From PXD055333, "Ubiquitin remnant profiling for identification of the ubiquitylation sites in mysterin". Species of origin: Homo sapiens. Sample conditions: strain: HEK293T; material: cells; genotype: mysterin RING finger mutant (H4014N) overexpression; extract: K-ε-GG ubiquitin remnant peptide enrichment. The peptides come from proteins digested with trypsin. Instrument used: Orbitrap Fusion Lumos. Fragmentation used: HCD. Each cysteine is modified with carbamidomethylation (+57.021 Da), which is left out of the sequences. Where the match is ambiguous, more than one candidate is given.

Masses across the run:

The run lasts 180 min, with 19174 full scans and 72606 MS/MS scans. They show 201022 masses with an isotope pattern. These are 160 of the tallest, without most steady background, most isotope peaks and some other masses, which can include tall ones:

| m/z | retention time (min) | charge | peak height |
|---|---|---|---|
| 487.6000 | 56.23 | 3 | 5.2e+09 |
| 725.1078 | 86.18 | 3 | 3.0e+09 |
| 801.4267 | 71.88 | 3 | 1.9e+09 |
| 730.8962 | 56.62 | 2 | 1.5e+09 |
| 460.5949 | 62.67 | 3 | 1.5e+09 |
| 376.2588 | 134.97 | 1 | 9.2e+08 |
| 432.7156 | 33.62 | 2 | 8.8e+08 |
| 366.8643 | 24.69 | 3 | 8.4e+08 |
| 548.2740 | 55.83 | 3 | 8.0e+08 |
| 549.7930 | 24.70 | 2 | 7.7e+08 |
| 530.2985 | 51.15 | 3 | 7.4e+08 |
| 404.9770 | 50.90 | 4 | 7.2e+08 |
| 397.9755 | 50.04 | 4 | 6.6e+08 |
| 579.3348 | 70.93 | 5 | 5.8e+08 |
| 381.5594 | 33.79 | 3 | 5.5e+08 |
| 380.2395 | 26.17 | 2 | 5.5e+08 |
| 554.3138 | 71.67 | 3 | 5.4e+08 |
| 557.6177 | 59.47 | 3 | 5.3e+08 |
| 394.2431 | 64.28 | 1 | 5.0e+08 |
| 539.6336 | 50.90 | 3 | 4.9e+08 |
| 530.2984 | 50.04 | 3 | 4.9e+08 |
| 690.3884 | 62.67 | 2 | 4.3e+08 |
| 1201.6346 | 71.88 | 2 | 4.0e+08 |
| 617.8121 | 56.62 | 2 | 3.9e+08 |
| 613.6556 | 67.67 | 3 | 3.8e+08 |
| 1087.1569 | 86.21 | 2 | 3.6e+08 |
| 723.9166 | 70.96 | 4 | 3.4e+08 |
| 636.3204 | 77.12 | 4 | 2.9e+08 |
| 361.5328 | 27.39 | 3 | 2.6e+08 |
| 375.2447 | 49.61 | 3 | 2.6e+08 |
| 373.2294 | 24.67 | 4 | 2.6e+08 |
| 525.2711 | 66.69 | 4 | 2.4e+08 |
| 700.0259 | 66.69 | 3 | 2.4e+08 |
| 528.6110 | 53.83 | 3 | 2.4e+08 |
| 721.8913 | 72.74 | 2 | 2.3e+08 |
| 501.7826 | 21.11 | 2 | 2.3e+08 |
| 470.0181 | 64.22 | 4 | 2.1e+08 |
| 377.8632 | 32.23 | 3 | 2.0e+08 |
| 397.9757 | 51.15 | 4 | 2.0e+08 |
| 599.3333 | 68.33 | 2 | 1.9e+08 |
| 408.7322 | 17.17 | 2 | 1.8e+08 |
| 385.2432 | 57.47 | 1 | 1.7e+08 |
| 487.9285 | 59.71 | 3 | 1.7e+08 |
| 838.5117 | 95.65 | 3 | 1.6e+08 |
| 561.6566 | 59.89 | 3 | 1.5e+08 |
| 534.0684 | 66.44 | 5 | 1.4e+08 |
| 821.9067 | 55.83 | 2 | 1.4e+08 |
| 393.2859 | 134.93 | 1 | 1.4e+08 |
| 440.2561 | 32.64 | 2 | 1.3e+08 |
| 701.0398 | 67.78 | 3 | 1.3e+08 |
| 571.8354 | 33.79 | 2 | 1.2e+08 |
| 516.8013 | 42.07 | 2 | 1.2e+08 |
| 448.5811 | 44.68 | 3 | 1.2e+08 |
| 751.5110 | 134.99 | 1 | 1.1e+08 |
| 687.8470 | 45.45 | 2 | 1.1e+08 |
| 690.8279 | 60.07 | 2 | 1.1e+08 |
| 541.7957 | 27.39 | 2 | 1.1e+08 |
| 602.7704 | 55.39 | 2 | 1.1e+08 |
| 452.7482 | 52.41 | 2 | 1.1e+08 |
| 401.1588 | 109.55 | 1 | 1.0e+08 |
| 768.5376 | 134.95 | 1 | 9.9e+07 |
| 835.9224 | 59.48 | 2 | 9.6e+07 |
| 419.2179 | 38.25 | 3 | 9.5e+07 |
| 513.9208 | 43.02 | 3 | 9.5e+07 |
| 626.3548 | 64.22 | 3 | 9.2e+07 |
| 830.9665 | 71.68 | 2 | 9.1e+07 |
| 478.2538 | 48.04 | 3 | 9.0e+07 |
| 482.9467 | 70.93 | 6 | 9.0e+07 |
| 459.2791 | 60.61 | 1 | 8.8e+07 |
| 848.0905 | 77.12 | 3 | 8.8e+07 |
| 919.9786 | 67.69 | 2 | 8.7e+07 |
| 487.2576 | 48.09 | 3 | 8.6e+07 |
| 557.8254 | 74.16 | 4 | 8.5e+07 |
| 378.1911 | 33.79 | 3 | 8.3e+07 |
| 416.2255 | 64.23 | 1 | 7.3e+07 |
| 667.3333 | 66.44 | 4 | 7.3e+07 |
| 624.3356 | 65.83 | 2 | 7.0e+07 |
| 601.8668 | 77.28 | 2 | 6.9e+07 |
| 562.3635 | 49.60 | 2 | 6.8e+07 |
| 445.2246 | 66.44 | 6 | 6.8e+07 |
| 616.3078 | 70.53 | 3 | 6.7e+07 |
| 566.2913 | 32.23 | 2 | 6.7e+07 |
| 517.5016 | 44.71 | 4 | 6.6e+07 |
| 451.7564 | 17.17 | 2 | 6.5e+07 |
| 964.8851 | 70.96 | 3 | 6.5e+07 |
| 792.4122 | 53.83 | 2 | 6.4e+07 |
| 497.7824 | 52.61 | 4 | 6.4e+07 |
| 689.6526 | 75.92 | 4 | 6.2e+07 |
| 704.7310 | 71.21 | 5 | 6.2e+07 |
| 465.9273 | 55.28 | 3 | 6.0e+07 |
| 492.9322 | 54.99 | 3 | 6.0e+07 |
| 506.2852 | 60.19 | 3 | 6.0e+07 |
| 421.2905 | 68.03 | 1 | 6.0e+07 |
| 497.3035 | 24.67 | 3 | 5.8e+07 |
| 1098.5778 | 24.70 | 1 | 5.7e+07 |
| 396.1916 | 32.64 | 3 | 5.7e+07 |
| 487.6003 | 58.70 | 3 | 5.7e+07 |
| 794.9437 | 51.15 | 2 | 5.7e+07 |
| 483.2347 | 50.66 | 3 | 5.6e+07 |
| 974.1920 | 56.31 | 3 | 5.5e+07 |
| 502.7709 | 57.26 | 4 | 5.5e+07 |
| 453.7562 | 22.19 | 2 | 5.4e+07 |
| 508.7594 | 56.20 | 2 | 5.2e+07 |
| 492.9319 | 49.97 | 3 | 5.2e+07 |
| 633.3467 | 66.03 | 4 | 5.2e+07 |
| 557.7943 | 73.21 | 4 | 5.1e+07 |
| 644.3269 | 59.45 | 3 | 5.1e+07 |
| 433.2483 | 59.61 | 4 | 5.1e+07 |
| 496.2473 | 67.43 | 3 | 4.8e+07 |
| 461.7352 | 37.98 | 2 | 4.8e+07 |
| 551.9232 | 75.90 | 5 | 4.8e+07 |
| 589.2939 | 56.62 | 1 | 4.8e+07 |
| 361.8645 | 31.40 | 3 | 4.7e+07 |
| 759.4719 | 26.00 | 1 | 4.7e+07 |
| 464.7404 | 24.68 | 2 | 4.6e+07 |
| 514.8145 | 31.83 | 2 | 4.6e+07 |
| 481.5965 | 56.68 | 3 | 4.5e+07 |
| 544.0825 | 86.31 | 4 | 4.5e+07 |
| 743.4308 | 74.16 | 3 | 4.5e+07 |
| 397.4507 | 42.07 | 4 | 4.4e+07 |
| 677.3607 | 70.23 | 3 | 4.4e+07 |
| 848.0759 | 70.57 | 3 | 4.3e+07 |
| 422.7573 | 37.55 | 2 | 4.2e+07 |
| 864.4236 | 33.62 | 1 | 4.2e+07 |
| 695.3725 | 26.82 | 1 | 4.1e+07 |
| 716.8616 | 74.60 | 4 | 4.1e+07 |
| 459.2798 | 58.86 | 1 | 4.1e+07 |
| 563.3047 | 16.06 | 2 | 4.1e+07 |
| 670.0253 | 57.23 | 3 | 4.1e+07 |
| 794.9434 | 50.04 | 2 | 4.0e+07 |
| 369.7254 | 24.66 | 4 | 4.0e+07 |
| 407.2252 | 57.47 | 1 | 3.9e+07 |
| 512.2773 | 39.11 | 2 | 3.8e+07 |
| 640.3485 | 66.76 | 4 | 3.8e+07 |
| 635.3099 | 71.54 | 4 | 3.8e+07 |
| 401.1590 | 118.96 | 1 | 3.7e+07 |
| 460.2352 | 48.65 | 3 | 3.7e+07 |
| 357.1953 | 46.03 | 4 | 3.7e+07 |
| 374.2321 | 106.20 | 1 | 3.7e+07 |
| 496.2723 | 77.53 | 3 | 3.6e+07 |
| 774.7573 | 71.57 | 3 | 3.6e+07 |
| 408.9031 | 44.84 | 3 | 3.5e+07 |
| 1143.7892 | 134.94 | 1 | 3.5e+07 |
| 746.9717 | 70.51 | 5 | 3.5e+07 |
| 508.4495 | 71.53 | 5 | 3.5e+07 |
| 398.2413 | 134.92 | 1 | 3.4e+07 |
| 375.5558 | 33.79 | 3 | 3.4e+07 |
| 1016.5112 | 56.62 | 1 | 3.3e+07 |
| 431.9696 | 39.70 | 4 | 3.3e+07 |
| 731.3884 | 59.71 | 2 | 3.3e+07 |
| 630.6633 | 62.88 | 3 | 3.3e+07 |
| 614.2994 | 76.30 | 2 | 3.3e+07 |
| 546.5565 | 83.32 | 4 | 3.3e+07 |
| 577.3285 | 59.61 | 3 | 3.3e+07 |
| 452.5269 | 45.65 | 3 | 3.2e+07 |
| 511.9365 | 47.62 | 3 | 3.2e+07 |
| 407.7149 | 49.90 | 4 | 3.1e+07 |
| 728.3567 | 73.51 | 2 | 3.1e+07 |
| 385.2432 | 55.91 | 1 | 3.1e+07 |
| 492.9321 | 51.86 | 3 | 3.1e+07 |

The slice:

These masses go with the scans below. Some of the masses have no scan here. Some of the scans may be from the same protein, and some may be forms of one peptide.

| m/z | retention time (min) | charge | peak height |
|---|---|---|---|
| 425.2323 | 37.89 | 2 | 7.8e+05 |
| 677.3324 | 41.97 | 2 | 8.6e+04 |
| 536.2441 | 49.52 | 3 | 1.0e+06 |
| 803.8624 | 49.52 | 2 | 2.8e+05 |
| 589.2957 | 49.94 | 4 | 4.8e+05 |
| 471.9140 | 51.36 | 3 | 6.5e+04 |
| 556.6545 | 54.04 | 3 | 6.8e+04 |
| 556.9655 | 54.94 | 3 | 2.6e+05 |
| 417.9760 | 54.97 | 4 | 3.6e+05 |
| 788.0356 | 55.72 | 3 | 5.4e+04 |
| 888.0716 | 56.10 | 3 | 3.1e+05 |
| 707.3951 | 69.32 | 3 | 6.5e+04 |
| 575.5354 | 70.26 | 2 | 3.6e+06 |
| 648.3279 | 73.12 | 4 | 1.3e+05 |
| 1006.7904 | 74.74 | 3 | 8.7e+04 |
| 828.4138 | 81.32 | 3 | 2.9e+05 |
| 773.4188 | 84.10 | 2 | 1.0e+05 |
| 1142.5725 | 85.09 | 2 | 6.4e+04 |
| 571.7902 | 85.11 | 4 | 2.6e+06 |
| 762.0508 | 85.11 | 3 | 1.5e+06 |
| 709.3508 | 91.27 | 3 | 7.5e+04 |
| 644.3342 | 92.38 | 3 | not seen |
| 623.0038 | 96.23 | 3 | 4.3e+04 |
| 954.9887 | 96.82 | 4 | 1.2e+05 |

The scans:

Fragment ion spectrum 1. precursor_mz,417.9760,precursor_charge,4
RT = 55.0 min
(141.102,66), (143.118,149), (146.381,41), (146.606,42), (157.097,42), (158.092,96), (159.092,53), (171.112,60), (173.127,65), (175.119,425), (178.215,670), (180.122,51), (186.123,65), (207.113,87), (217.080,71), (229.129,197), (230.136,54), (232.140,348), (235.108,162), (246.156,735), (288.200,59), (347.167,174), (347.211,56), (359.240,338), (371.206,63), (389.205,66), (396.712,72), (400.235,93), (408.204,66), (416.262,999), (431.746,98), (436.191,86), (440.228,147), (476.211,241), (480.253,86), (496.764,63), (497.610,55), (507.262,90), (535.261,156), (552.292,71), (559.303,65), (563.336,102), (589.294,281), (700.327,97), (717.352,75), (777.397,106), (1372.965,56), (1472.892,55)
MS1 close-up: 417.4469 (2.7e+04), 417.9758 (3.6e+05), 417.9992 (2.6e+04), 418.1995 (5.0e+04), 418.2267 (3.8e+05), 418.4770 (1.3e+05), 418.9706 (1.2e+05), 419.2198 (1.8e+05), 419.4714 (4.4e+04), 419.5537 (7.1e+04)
Annotation: 416.262 (y4); 246.156 (y2); 175.119 (y1); 359.240 (y3); 229.129 (y2-NH3); 535.261 (b5); 143.118 (internal-GL-CO); 777.397 (b6); 563.336 (y5); 158.092 (y1-NH3); 436.191 (b4); 217.080 (internal-TD); 389.205 (b6^2); 559.303 (y9-NH3^2); 171.112 (internal-GL); 180.122 (y3^2); 157.097 (a2)
Match: SPNHVK[GG]ITDFGLAR
Confidence: 99%
From: Receptor tyrosine-protein kinase erbB-2 (ERBB2, P04626) (or a close relative)

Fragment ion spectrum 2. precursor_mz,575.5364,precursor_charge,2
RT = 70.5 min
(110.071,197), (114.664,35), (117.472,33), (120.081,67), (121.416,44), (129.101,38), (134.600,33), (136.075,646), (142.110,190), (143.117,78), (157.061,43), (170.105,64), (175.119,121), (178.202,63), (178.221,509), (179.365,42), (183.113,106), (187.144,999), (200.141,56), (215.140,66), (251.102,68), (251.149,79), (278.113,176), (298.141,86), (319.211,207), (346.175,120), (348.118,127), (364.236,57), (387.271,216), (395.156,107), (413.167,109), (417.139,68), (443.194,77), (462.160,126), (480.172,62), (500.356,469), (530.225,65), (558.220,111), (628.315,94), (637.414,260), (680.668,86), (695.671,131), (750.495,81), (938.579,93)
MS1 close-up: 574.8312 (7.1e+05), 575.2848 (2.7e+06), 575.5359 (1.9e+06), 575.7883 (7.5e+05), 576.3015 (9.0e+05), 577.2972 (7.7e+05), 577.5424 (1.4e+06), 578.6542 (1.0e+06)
Annotation: no assignments
Match: no reliable match

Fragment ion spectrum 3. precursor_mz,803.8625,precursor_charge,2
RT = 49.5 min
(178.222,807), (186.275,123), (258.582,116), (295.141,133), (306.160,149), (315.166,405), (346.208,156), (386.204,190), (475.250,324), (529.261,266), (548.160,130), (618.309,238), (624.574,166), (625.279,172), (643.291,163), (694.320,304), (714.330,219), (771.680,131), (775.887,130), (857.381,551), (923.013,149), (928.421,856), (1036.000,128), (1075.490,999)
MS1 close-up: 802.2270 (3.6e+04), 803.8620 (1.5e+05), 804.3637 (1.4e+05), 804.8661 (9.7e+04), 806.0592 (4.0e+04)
Annotation: 1075.490 (y9); 928.421 (y8); 857.381 (y7); 694.320 (y6); 306.160 (y2)
Match: SDSK[GG]FAYTGTEMR
Confidence: 90%
From: Lys-63-specific deubiquitinase BRCC36 (BRCC3, P46736)

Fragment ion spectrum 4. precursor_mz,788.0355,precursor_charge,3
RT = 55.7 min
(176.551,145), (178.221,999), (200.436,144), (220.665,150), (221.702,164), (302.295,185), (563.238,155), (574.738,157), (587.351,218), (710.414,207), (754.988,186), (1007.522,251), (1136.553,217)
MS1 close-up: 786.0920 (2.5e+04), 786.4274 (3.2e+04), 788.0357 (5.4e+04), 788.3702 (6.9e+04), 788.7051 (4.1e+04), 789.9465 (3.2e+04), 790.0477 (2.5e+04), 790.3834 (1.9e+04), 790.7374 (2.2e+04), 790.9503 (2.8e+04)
Annotation: 1007.522 (y8); 587.351 (y5); 1136.553 (y9)
Match: AIHEQMNCK[GG]EYQEDLALR
Confidence: 60%
Alternatives: other - 40%
From: RanBP-type and C3HC4-type zinc finger-containing protein 1 (RBCK1, Q9BYM8), if the peptide is right

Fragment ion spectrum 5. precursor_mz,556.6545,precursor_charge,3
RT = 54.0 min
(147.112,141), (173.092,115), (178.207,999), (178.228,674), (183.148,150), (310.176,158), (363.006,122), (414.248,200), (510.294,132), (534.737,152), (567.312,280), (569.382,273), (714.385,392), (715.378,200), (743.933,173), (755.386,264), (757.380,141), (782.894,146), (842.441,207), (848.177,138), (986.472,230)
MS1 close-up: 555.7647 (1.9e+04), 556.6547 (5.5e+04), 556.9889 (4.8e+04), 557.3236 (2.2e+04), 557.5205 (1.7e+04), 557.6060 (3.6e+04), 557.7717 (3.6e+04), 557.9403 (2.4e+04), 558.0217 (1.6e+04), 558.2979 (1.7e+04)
Annotation: 714.385 (y6); 567.312 (y5); 569.382 (b4); 842.441 (y8); 310.176 (y2); 147.112 (y1); 510.294 (y4)
Match: KVK[GG]VLGSGAFGTVYK
Confidence: 55%
Alternatives: K[GG]VKVLGSGAFGTVYK - 40%
From: Receptor tyrosine-protein kinase erbB-2 (ERBB2, P04626)

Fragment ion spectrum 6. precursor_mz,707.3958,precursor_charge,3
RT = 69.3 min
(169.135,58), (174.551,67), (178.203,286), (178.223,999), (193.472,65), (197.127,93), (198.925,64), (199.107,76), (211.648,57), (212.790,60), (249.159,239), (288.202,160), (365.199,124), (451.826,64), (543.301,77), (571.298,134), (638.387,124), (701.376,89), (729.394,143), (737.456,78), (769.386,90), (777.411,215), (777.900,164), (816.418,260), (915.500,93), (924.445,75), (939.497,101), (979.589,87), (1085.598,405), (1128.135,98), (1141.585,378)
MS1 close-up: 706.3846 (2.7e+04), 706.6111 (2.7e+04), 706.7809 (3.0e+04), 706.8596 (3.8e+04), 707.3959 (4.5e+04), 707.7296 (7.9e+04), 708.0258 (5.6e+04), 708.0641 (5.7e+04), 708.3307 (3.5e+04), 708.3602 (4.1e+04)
Annotation: 1141.585 (y10); 816.418 (y7); 288.202 (y2); 729.394 (y6); 571.298 (y10^2); 638.387 (internal-PLSVQL); 365.199 (y6^2); 915.500 (y8); 197.127 (b2); 979.589 (b8); 737.456 (b7); 169.135 (a2)
Match: VPLSVQLK[GG]PEVSPTQDIR
Confidence: 90%
From: RanBP-type and C3HC4-type zinc finger-containing protein 1 (RBCK1, Q9BYM8)

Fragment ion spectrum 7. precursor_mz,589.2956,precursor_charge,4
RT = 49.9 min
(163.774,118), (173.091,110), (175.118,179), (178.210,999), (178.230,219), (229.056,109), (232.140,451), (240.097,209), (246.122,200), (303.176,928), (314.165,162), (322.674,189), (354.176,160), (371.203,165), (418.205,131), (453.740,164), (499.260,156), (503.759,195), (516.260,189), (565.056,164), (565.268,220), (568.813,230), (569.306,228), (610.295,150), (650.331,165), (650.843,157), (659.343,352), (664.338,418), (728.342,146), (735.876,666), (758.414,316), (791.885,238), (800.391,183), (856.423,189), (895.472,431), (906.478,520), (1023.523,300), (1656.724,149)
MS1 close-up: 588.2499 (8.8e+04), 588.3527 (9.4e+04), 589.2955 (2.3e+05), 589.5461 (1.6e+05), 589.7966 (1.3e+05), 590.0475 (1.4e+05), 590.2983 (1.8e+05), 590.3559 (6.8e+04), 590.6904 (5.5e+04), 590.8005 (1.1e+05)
Annotation: 303.176 (y2); 735.876 (y12^2); 895.472 (y7); 659.343 (y5); 758.414 (y6); 1023.523 (y8); 791.885 (y13-NH3^2); 568.813 (y9^2); 503.759 (y8-NH3^2); 800.391 (y13^2); 175.118 (y1); 371.203 (b2); 314.165 (b4^2); 354.176 (b2-NH3); 499.260 (b3); 610.295 (b4-NH3); 418.205 (y3)
Match: K[GG]QQQQEGNYLQHVQLDQR
Confidence: 99%
From: RanBP-type and C3HC4-type zinc finger-containing protein 1 (RBCK1, Q9BYM8)

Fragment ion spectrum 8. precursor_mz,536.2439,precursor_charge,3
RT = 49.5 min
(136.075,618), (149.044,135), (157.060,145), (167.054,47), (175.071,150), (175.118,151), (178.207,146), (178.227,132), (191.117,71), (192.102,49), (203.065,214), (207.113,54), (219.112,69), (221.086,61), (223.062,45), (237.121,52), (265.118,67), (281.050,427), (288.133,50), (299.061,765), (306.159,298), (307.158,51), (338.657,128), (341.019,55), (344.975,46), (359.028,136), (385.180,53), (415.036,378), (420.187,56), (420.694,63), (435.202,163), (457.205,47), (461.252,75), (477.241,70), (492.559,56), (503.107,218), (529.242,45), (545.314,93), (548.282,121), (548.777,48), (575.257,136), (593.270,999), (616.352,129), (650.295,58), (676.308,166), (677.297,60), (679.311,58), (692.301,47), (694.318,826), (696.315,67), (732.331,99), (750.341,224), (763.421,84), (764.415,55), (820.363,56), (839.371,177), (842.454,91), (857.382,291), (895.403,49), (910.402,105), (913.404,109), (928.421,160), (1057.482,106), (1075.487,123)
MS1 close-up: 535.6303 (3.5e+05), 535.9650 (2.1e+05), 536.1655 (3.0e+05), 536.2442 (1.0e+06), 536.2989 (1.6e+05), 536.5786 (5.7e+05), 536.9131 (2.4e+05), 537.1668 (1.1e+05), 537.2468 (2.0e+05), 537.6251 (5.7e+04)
The same neutral mass as scan 3, at another charge and at about the same time. Shared peaks include scan 3's y2, y6, y7, y8 and y9.
Annotation: 593.270 (y5); 694.318 (y6); 136.075 (immonium Y); 306.159 (y2); 857.382 (y7); 750.341 (b6); 203.065 (b2); 839.371 (y7-H2O); 676.308 (y6-H2O); 435.202 (y3); 928.421 (y8); 175.118 (y1); 175.071 (a2); 575.257 (y5-H2O); 338.657 (y6-H2O^2); 1075.487 (y9); 548.282 (internal-SK[GG]FA); 913.404 (b7); 1057.482 (y9-H2O); 910.402 (y8-H2O); 732.331 (b6-H2O); 461.252 (internal-K[GG]FA); 191.117 (internal-FA-CO); 477.241 (internal-SK[GG]F); 219.112 (internal-FA); 265.118 (internal-YT); 677.297 (y6-NH3); 420.187 (y7-H2O^2); 237.121 (internal-YT-CO); 288.133 (y5-H2O^2); 457.205 (b7^2); 529.242 (y9-H2O^2)
Match: SDSK[GG]FAYTGTEMR
Confidence: 99%
From: Lys-63-specific deubiquitinase BRCC36 (BRCC3, P46736)

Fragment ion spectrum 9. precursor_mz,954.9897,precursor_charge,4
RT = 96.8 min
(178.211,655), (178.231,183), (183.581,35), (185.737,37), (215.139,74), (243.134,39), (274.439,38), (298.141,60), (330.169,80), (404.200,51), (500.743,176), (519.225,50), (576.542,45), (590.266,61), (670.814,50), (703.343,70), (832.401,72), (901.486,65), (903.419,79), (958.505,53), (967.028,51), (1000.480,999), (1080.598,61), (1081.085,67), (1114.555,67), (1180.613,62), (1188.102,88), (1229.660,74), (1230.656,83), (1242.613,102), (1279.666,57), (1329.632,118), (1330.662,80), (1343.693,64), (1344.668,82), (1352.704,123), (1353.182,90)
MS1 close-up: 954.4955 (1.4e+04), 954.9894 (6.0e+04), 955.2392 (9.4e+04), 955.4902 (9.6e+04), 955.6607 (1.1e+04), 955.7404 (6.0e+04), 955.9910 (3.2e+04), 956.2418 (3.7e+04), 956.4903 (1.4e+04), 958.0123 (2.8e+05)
Annotation: 1000.480 (y9); 500.743 (y9^2); 1352.704 (b24^2); 1329.632 (y12); 1242.613 (y11); 1188.102 (b21^2); 1230.656 (b12-H2O+i); 330.169 (b3); 903.419 (y8); 215.139 (a2); 1229.660 (b12-H2O); 832.401 (y7); 703.343 (y6); 901.486 (b16-NH3^2); 1343.693 (b24-H2O^2); 590.266 (y5); 298.141 (internal-PAE); 1279.666 (b23-NH3^2); 958.505 (b9-H2O); 404.200 (y3); 519.225 (y4); 243.134 (b2)
Match: ELSPDIAHLASLK[GG]TLDLSNNQLSEIPAELADCPK
Confidence: 90%
From: Leucine-rich repeat-containing protein 47 (LRRC47, Q8N1G4)

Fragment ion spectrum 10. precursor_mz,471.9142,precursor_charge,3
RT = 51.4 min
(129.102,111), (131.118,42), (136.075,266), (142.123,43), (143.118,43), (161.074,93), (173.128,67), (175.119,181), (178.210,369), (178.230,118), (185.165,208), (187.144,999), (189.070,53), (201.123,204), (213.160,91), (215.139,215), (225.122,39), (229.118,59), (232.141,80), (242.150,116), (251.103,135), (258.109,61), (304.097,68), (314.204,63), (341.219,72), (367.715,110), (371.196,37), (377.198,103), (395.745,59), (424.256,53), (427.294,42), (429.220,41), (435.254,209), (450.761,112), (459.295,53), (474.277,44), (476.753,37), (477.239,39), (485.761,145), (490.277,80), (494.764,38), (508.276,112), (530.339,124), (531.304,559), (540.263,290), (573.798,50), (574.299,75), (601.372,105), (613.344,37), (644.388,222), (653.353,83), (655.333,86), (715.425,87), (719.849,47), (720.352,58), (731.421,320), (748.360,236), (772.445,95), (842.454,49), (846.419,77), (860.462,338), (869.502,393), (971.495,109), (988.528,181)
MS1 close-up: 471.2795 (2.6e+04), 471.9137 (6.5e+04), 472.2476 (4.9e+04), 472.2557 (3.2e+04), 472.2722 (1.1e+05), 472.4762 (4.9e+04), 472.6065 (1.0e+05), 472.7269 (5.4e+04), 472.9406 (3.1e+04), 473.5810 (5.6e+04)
Annotation: 869.502 (y7); 435.254 (y7^2); 175.119 (y1); 530.339 (y3); 601.372 (y4); 772.445 (y6); 161.074 (a2); 715.425 (y5); 304.097 (b3); 189.070 (b2); 613.344 (y10^2)
Match: GMDLQPGNALK[GG]R
Confidence: 99%
From: Leucine-rich repeat-containing protein 47 (LRRC47, Q8N1G4)

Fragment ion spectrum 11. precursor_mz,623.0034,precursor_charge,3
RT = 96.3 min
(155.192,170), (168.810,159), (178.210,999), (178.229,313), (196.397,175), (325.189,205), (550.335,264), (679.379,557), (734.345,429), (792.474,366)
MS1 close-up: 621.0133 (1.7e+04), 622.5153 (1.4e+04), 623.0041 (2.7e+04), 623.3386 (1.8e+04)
Annotation: 679.379 (y5); 734.345 (b5); 792.474 (y6); 550.335 (y4)
Match: TK[GG]QDFIDLIEVIYR
Confidence: 90%
From: Thioredoxin-like protein 4B (TXNL4B, Q9NX01)

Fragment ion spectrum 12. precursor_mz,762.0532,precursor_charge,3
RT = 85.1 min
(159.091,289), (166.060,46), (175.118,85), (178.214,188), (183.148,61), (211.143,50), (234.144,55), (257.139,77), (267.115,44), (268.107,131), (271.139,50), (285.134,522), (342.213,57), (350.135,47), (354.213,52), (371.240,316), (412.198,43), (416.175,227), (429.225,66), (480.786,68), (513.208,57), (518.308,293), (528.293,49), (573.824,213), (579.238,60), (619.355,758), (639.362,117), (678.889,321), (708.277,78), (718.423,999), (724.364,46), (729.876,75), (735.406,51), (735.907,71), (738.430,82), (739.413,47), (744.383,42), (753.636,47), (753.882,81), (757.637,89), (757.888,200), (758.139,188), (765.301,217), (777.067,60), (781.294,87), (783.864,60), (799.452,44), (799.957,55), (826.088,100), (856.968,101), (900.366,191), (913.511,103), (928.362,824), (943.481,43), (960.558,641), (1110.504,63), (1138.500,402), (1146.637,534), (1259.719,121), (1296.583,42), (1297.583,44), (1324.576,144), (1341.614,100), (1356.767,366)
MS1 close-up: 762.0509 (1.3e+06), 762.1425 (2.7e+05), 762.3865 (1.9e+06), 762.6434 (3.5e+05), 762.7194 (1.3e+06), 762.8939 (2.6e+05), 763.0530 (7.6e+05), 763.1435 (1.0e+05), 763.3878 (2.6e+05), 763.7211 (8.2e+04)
Annotation: 718.423 (y6); 928.362 (b7); 619.355 (y5); 960.558 (y7); 1146.637 (y8); 285.134 (b2); 1138.500 (b9); 1356.767 (y10); 678.889 (y10^2); 371.240 (y3); 518.308 (y4); 159.091 (immonium W); 416.175 (b3); 765.301 (b6); 573.824 (y8^2); 900.366 (a7); 1324.576 (b10); 1259.719 (y9); 639.362 (internal-PLWK[GG]); 175.118 (y1); 738.430 (internal-PLWK[GG]V); 708.277 (b5); 257.139 (a2); 480.786 (y7^2); 429.225 (internal-WK[GG]); 1110.504 (a9); 183.148 (internal-PL-CO); 783.864 (b11^2); 579.238 (b4); 342.213 (internal-K[GG]V); 513.208 (b8^2); 354.213 (y3-NH3); 211.143 (internal-PL); 528.293 (internal-WK[GG]V); 350.135 (internal-YEG); 1297.583 (a10+i); 1296.583 (a10)
Match: FHMYEGYPLWK[GG]VTFPVR
Confidence: 99%
From: Purine nucleoside phosphorylase (PNP, P00491)

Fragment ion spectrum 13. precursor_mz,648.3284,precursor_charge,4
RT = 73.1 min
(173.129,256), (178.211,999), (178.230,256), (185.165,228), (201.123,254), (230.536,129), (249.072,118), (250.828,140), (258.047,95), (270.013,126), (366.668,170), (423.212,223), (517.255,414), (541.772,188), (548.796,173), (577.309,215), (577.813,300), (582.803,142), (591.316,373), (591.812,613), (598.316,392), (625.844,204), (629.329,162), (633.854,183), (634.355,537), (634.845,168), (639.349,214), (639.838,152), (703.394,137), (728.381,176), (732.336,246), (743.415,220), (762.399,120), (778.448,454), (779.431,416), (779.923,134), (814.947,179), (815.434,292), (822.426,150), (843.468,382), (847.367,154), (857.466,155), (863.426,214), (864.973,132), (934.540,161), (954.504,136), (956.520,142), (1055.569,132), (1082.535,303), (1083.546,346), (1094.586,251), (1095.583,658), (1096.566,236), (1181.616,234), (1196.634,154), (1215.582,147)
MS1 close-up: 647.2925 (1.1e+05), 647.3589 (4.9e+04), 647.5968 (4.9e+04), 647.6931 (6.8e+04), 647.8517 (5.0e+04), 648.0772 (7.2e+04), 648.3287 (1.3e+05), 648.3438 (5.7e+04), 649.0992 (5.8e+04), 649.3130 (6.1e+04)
Annotation: no assignments
Match: none found

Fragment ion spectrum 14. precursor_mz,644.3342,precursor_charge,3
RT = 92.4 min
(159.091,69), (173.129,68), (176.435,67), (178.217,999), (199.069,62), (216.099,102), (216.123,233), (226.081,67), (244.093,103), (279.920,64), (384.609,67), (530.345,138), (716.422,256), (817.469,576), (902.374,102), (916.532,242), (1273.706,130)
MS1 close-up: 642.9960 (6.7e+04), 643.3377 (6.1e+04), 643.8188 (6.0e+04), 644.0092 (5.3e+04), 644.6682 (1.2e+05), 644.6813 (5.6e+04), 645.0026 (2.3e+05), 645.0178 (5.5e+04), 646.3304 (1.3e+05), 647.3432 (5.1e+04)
Annotation: 817.469 (y5); 716.422 (y4); 916.532 (y6); 530.345 (y3); 1273.706 (y9); 244.093 (b2); 216.099 (a2); 902.374 (b8); 159.091 (immonium W); 226.081 (b2-H2O)
Match: NETVDVEDIVTWLK[GG]R
Confidence: 99%
From: Zinc finger CCHC domain-containing protein 3 (ZCCHC3, Q9NUD5)

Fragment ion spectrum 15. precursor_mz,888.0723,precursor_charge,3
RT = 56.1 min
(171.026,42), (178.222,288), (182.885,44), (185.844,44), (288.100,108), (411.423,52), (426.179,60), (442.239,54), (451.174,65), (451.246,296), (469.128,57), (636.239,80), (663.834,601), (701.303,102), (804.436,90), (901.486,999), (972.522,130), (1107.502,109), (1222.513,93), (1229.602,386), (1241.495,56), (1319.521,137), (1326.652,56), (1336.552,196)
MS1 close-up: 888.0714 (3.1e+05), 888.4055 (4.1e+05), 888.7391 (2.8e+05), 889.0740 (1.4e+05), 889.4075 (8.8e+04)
Annotation: 901.486 (b7); 451.246 (b7^2); 972.522 (b8); 1107.502 (b20^2); 442.239 (b7-H2O^2)
Match: WVKAMERAASGWSPSWPNDGDLSD
Confidence: 60%
Alternatives: other - 40%
From: FYVE, RhoGEF and PH domain-containing protein 2 (FGD2, Q7Z6J4), if the peptide is right

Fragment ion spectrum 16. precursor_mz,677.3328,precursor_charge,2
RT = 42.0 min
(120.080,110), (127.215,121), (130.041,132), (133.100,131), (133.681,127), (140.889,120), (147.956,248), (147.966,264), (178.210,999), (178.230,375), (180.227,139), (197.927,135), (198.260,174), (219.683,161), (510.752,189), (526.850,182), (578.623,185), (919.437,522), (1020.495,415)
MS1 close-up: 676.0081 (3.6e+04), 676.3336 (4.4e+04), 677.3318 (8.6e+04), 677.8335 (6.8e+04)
Annotation: 919.437 (y7); 1020.495 (y8); 510.752 (y8^2); 120.080 (immonium F)
Match: VSFTGK[GG]QGEMR
Confidence: 60%
Alternatives: other - 40%
From: Structural maintenance of chromosomes protein 3 (SMC3, Q9UQE7), if the peptide is right

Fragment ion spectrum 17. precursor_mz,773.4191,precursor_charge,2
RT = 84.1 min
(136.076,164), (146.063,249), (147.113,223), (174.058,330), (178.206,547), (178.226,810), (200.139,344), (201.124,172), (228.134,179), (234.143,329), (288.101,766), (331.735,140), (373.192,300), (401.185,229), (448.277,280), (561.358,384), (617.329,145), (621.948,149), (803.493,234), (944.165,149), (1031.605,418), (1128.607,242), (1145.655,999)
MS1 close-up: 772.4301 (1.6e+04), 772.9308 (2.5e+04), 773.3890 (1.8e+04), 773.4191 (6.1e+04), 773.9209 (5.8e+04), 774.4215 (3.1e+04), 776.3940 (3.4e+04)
Annotation: 1145.655 (y9); 288.101 (b2); 1031.605 (y8); 561.358 (y5); 200.139 (internal-NI-CO); 174.058 (b1); 234.143 (y2); 373.192 (a3); 448.277 (y4); 146.063 (a1); 1128.607 (y9-NH3); 803.493 (y6); 401.185 (b3); 147.113 (y1); 228.134 (internal-NI); 201.124 (internal-LS)
Match: [Acetyl]-MNINDLK[GG]LTLSK
Confidence: 99%
From: UDP-N-acetylhexosamine pyrophosphorylase (UAP1, Q16222)

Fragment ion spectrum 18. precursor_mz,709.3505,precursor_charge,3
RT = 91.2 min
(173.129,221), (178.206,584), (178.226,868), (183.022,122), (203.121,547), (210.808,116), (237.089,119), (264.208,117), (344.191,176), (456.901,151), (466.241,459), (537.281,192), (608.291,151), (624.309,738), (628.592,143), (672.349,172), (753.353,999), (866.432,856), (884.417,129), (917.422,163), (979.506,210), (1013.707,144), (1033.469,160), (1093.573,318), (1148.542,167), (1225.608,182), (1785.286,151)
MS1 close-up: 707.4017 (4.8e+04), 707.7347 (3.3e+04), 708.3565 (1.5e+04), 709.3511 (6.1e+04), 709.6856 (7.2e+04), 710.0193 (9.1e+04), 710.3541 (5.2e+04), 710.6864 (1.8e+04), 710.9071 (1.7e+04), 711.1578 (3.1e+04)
Annotation: 753.353 (y7); 866.432 (y8); 624.309 (y6); 203.121 (a2); 466.241 (y4); 1093.573 (y10); 979.506 (y9); 537.281 (y5); 344.191 (internal-TK[GG]); 1033.469 (b8); 884.417 (b7-H2O)
Match: MVTK[GG]NDVMNLLESAGFSR
Confidence: 90%
From: Structural maintenance of chromosomes protein 3 (SMC3, Q9UQE7)

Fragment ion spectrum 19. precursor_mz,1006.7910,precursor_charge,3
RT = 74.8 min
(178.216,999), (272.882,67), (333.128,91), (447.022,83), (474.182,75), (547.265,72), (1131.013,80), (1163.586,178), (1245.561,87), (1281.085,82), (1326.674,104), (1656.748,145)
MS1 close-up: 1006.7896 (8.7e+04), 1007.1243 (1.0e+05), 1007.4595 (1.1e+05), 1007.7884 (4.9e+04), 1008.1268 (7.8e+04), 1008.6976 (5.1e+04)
Annotation: 1163.586 (y9); 1656.748 (y13); 1131.013 (y18^2)
Match: NSQEAEVSCPFIDNTYSCSGK[GG]LLER
Confidence: 60%
Alternatives: other - 40%
From: RanBP-type and C3HC4-type zinc finger-containing protein 1 (RBCK1, Q9BYM8), if the peptide is right

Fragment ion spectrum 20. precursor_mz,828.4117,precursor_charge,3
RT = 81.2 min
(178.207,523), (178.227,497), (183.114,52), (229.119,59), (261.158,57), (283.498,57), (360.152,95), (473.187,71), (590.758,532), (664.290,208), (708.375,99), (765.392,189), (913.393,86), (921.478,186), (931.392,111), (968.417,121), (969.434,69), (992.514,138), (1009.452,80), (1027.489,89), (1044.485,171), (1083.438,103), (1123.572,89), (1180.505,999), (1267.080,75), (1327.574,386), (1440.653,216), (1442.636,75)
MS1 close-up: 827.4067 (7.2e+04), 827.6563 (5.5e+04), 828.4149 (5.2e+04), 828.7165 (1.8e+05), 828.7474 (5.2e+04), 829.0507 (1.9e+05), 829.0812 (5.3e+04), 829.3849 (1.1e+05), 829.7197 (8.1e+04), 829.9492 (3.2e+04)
Annotation: 765.392 (y7); 921.478 (y9); 992.514 (y10); 708.375 (y6); 1123.572 (y11); 1027.489 (b8)
Match: ANK[GG]EILDEAYVMAGVGSPYVSR
Confidence: 90%
From: Receptor tyrosine-protein kinase erbB-2 (ERBB2, P04626)

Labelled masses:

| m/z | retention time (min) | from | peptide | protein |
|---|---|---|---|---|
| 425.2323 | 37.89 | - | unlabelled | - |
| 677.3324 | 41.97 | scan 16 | VSFTGK[GG]QGEMR (uncertain) | SMC3, if the peptide is right |
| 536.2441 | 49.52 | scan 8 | SDSK[GG]FAYTGTEMR | BRCC3 |
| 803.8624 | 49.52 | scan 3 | SDSK[GG]FAYTGTEMR | BRCC3 |
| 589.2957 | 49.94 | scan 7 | K[GG]QQQQEGNYLQHVQLDQR | RBCK1 |
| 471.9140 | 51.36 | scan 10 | GMDLQPGNALK[GG]R | LRRC47 |
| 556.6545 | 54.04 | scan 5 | KVK[GG]VLGSGAFGTVYK (site uncertain) | ERBB2 |
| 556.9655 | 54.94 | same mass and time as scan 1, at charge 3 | SPNHVK[GG]ITDFGLAR | ERBB2 (or a close relative) |
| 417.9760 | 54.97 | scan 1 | SPNHVK[GG]ITDFGLAR | ERBB2 (or a close relative) |
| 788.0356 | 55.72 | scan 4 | AIHEQMNCK[GG]EYQEDLALR (uncertain) | RBCK1, if the peptide is right |
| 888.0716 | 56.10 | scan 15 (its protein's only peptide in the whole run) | WVKAMERAASGWSPSWPNDGDLSD (uncertain) | FGD2, if the peptide is right (rests on one peptide) |
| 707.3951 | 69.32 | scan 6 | VPLSVQLK[GG]PEVSPTQDIR | RBCK1 |
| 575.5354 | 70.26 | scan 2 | unlabelled | - |
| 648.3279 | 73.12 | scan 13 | unlabelled | - |
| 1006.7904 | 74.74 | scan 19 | NSQEAEVSCPFIDNTYSCSGK[GG]LLER (uncertain) | RBCK1, if the peptide is right |
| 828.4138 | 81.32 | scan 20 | ANK[GG]EILDEAYVMAGVGSPYVSR | ERBB2 |
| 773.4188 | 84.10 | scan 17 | [Acetyl]-MNINDLK[GG]LTLSK | UAP1 |
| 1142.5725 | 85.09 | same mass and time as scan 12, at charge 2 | FHMYEGYPLWK[GG]VTFPVR | PNP |
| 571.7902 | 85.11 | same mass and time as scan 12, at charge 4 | FHMYEGYPLWK[GG]VTFPVR | PNP |
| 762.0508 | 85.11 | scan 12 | FHMYEGYPLWK[GG]VTFPVR | PNP |
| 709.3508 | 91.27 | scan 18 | MVTK[GG]NDVMNLLESAGFSR | SMC3 |
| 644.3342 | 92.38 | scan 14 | NETVDVEDIVTWLK[GG]R | ZCCHC3 |
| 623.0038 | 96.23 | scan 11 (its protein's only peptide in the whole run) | TK[GG]QDFIDLIEVIYR | TXNL4B (rests on one peptide) |
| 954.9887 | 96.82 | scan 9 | ELSPDIAHLASLK[GG]TLDLSNNQLSEIPAELADCPK | LRRC47 |

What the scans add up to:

- Scans 1, 5 and 20: 3 peptides of Receptor tyrosine-protein kinase erbB-2 (ERBB2, P04626). These scans cover residues 722-736, 763-784 and 855-868 of its 1255 residues. 1 of the peptides could also come from a close relative.
- Scans 6 and 7: 2 peptides of RanBP-type and C3HC4-type zinc finger-containing protein 1 (RBCK1, Q9BYM8). These scans cover residues 39-56 and 254-271 of its 510 residues. Scans 4 and 19 may belong here too.
- Scans 9 and 10: 2 peptides of Leucine-rich repeat-containing protein 47 (LRRC47, Q8N1G4). These scans cover residues 193-226 and 343-354 of its 583 residues.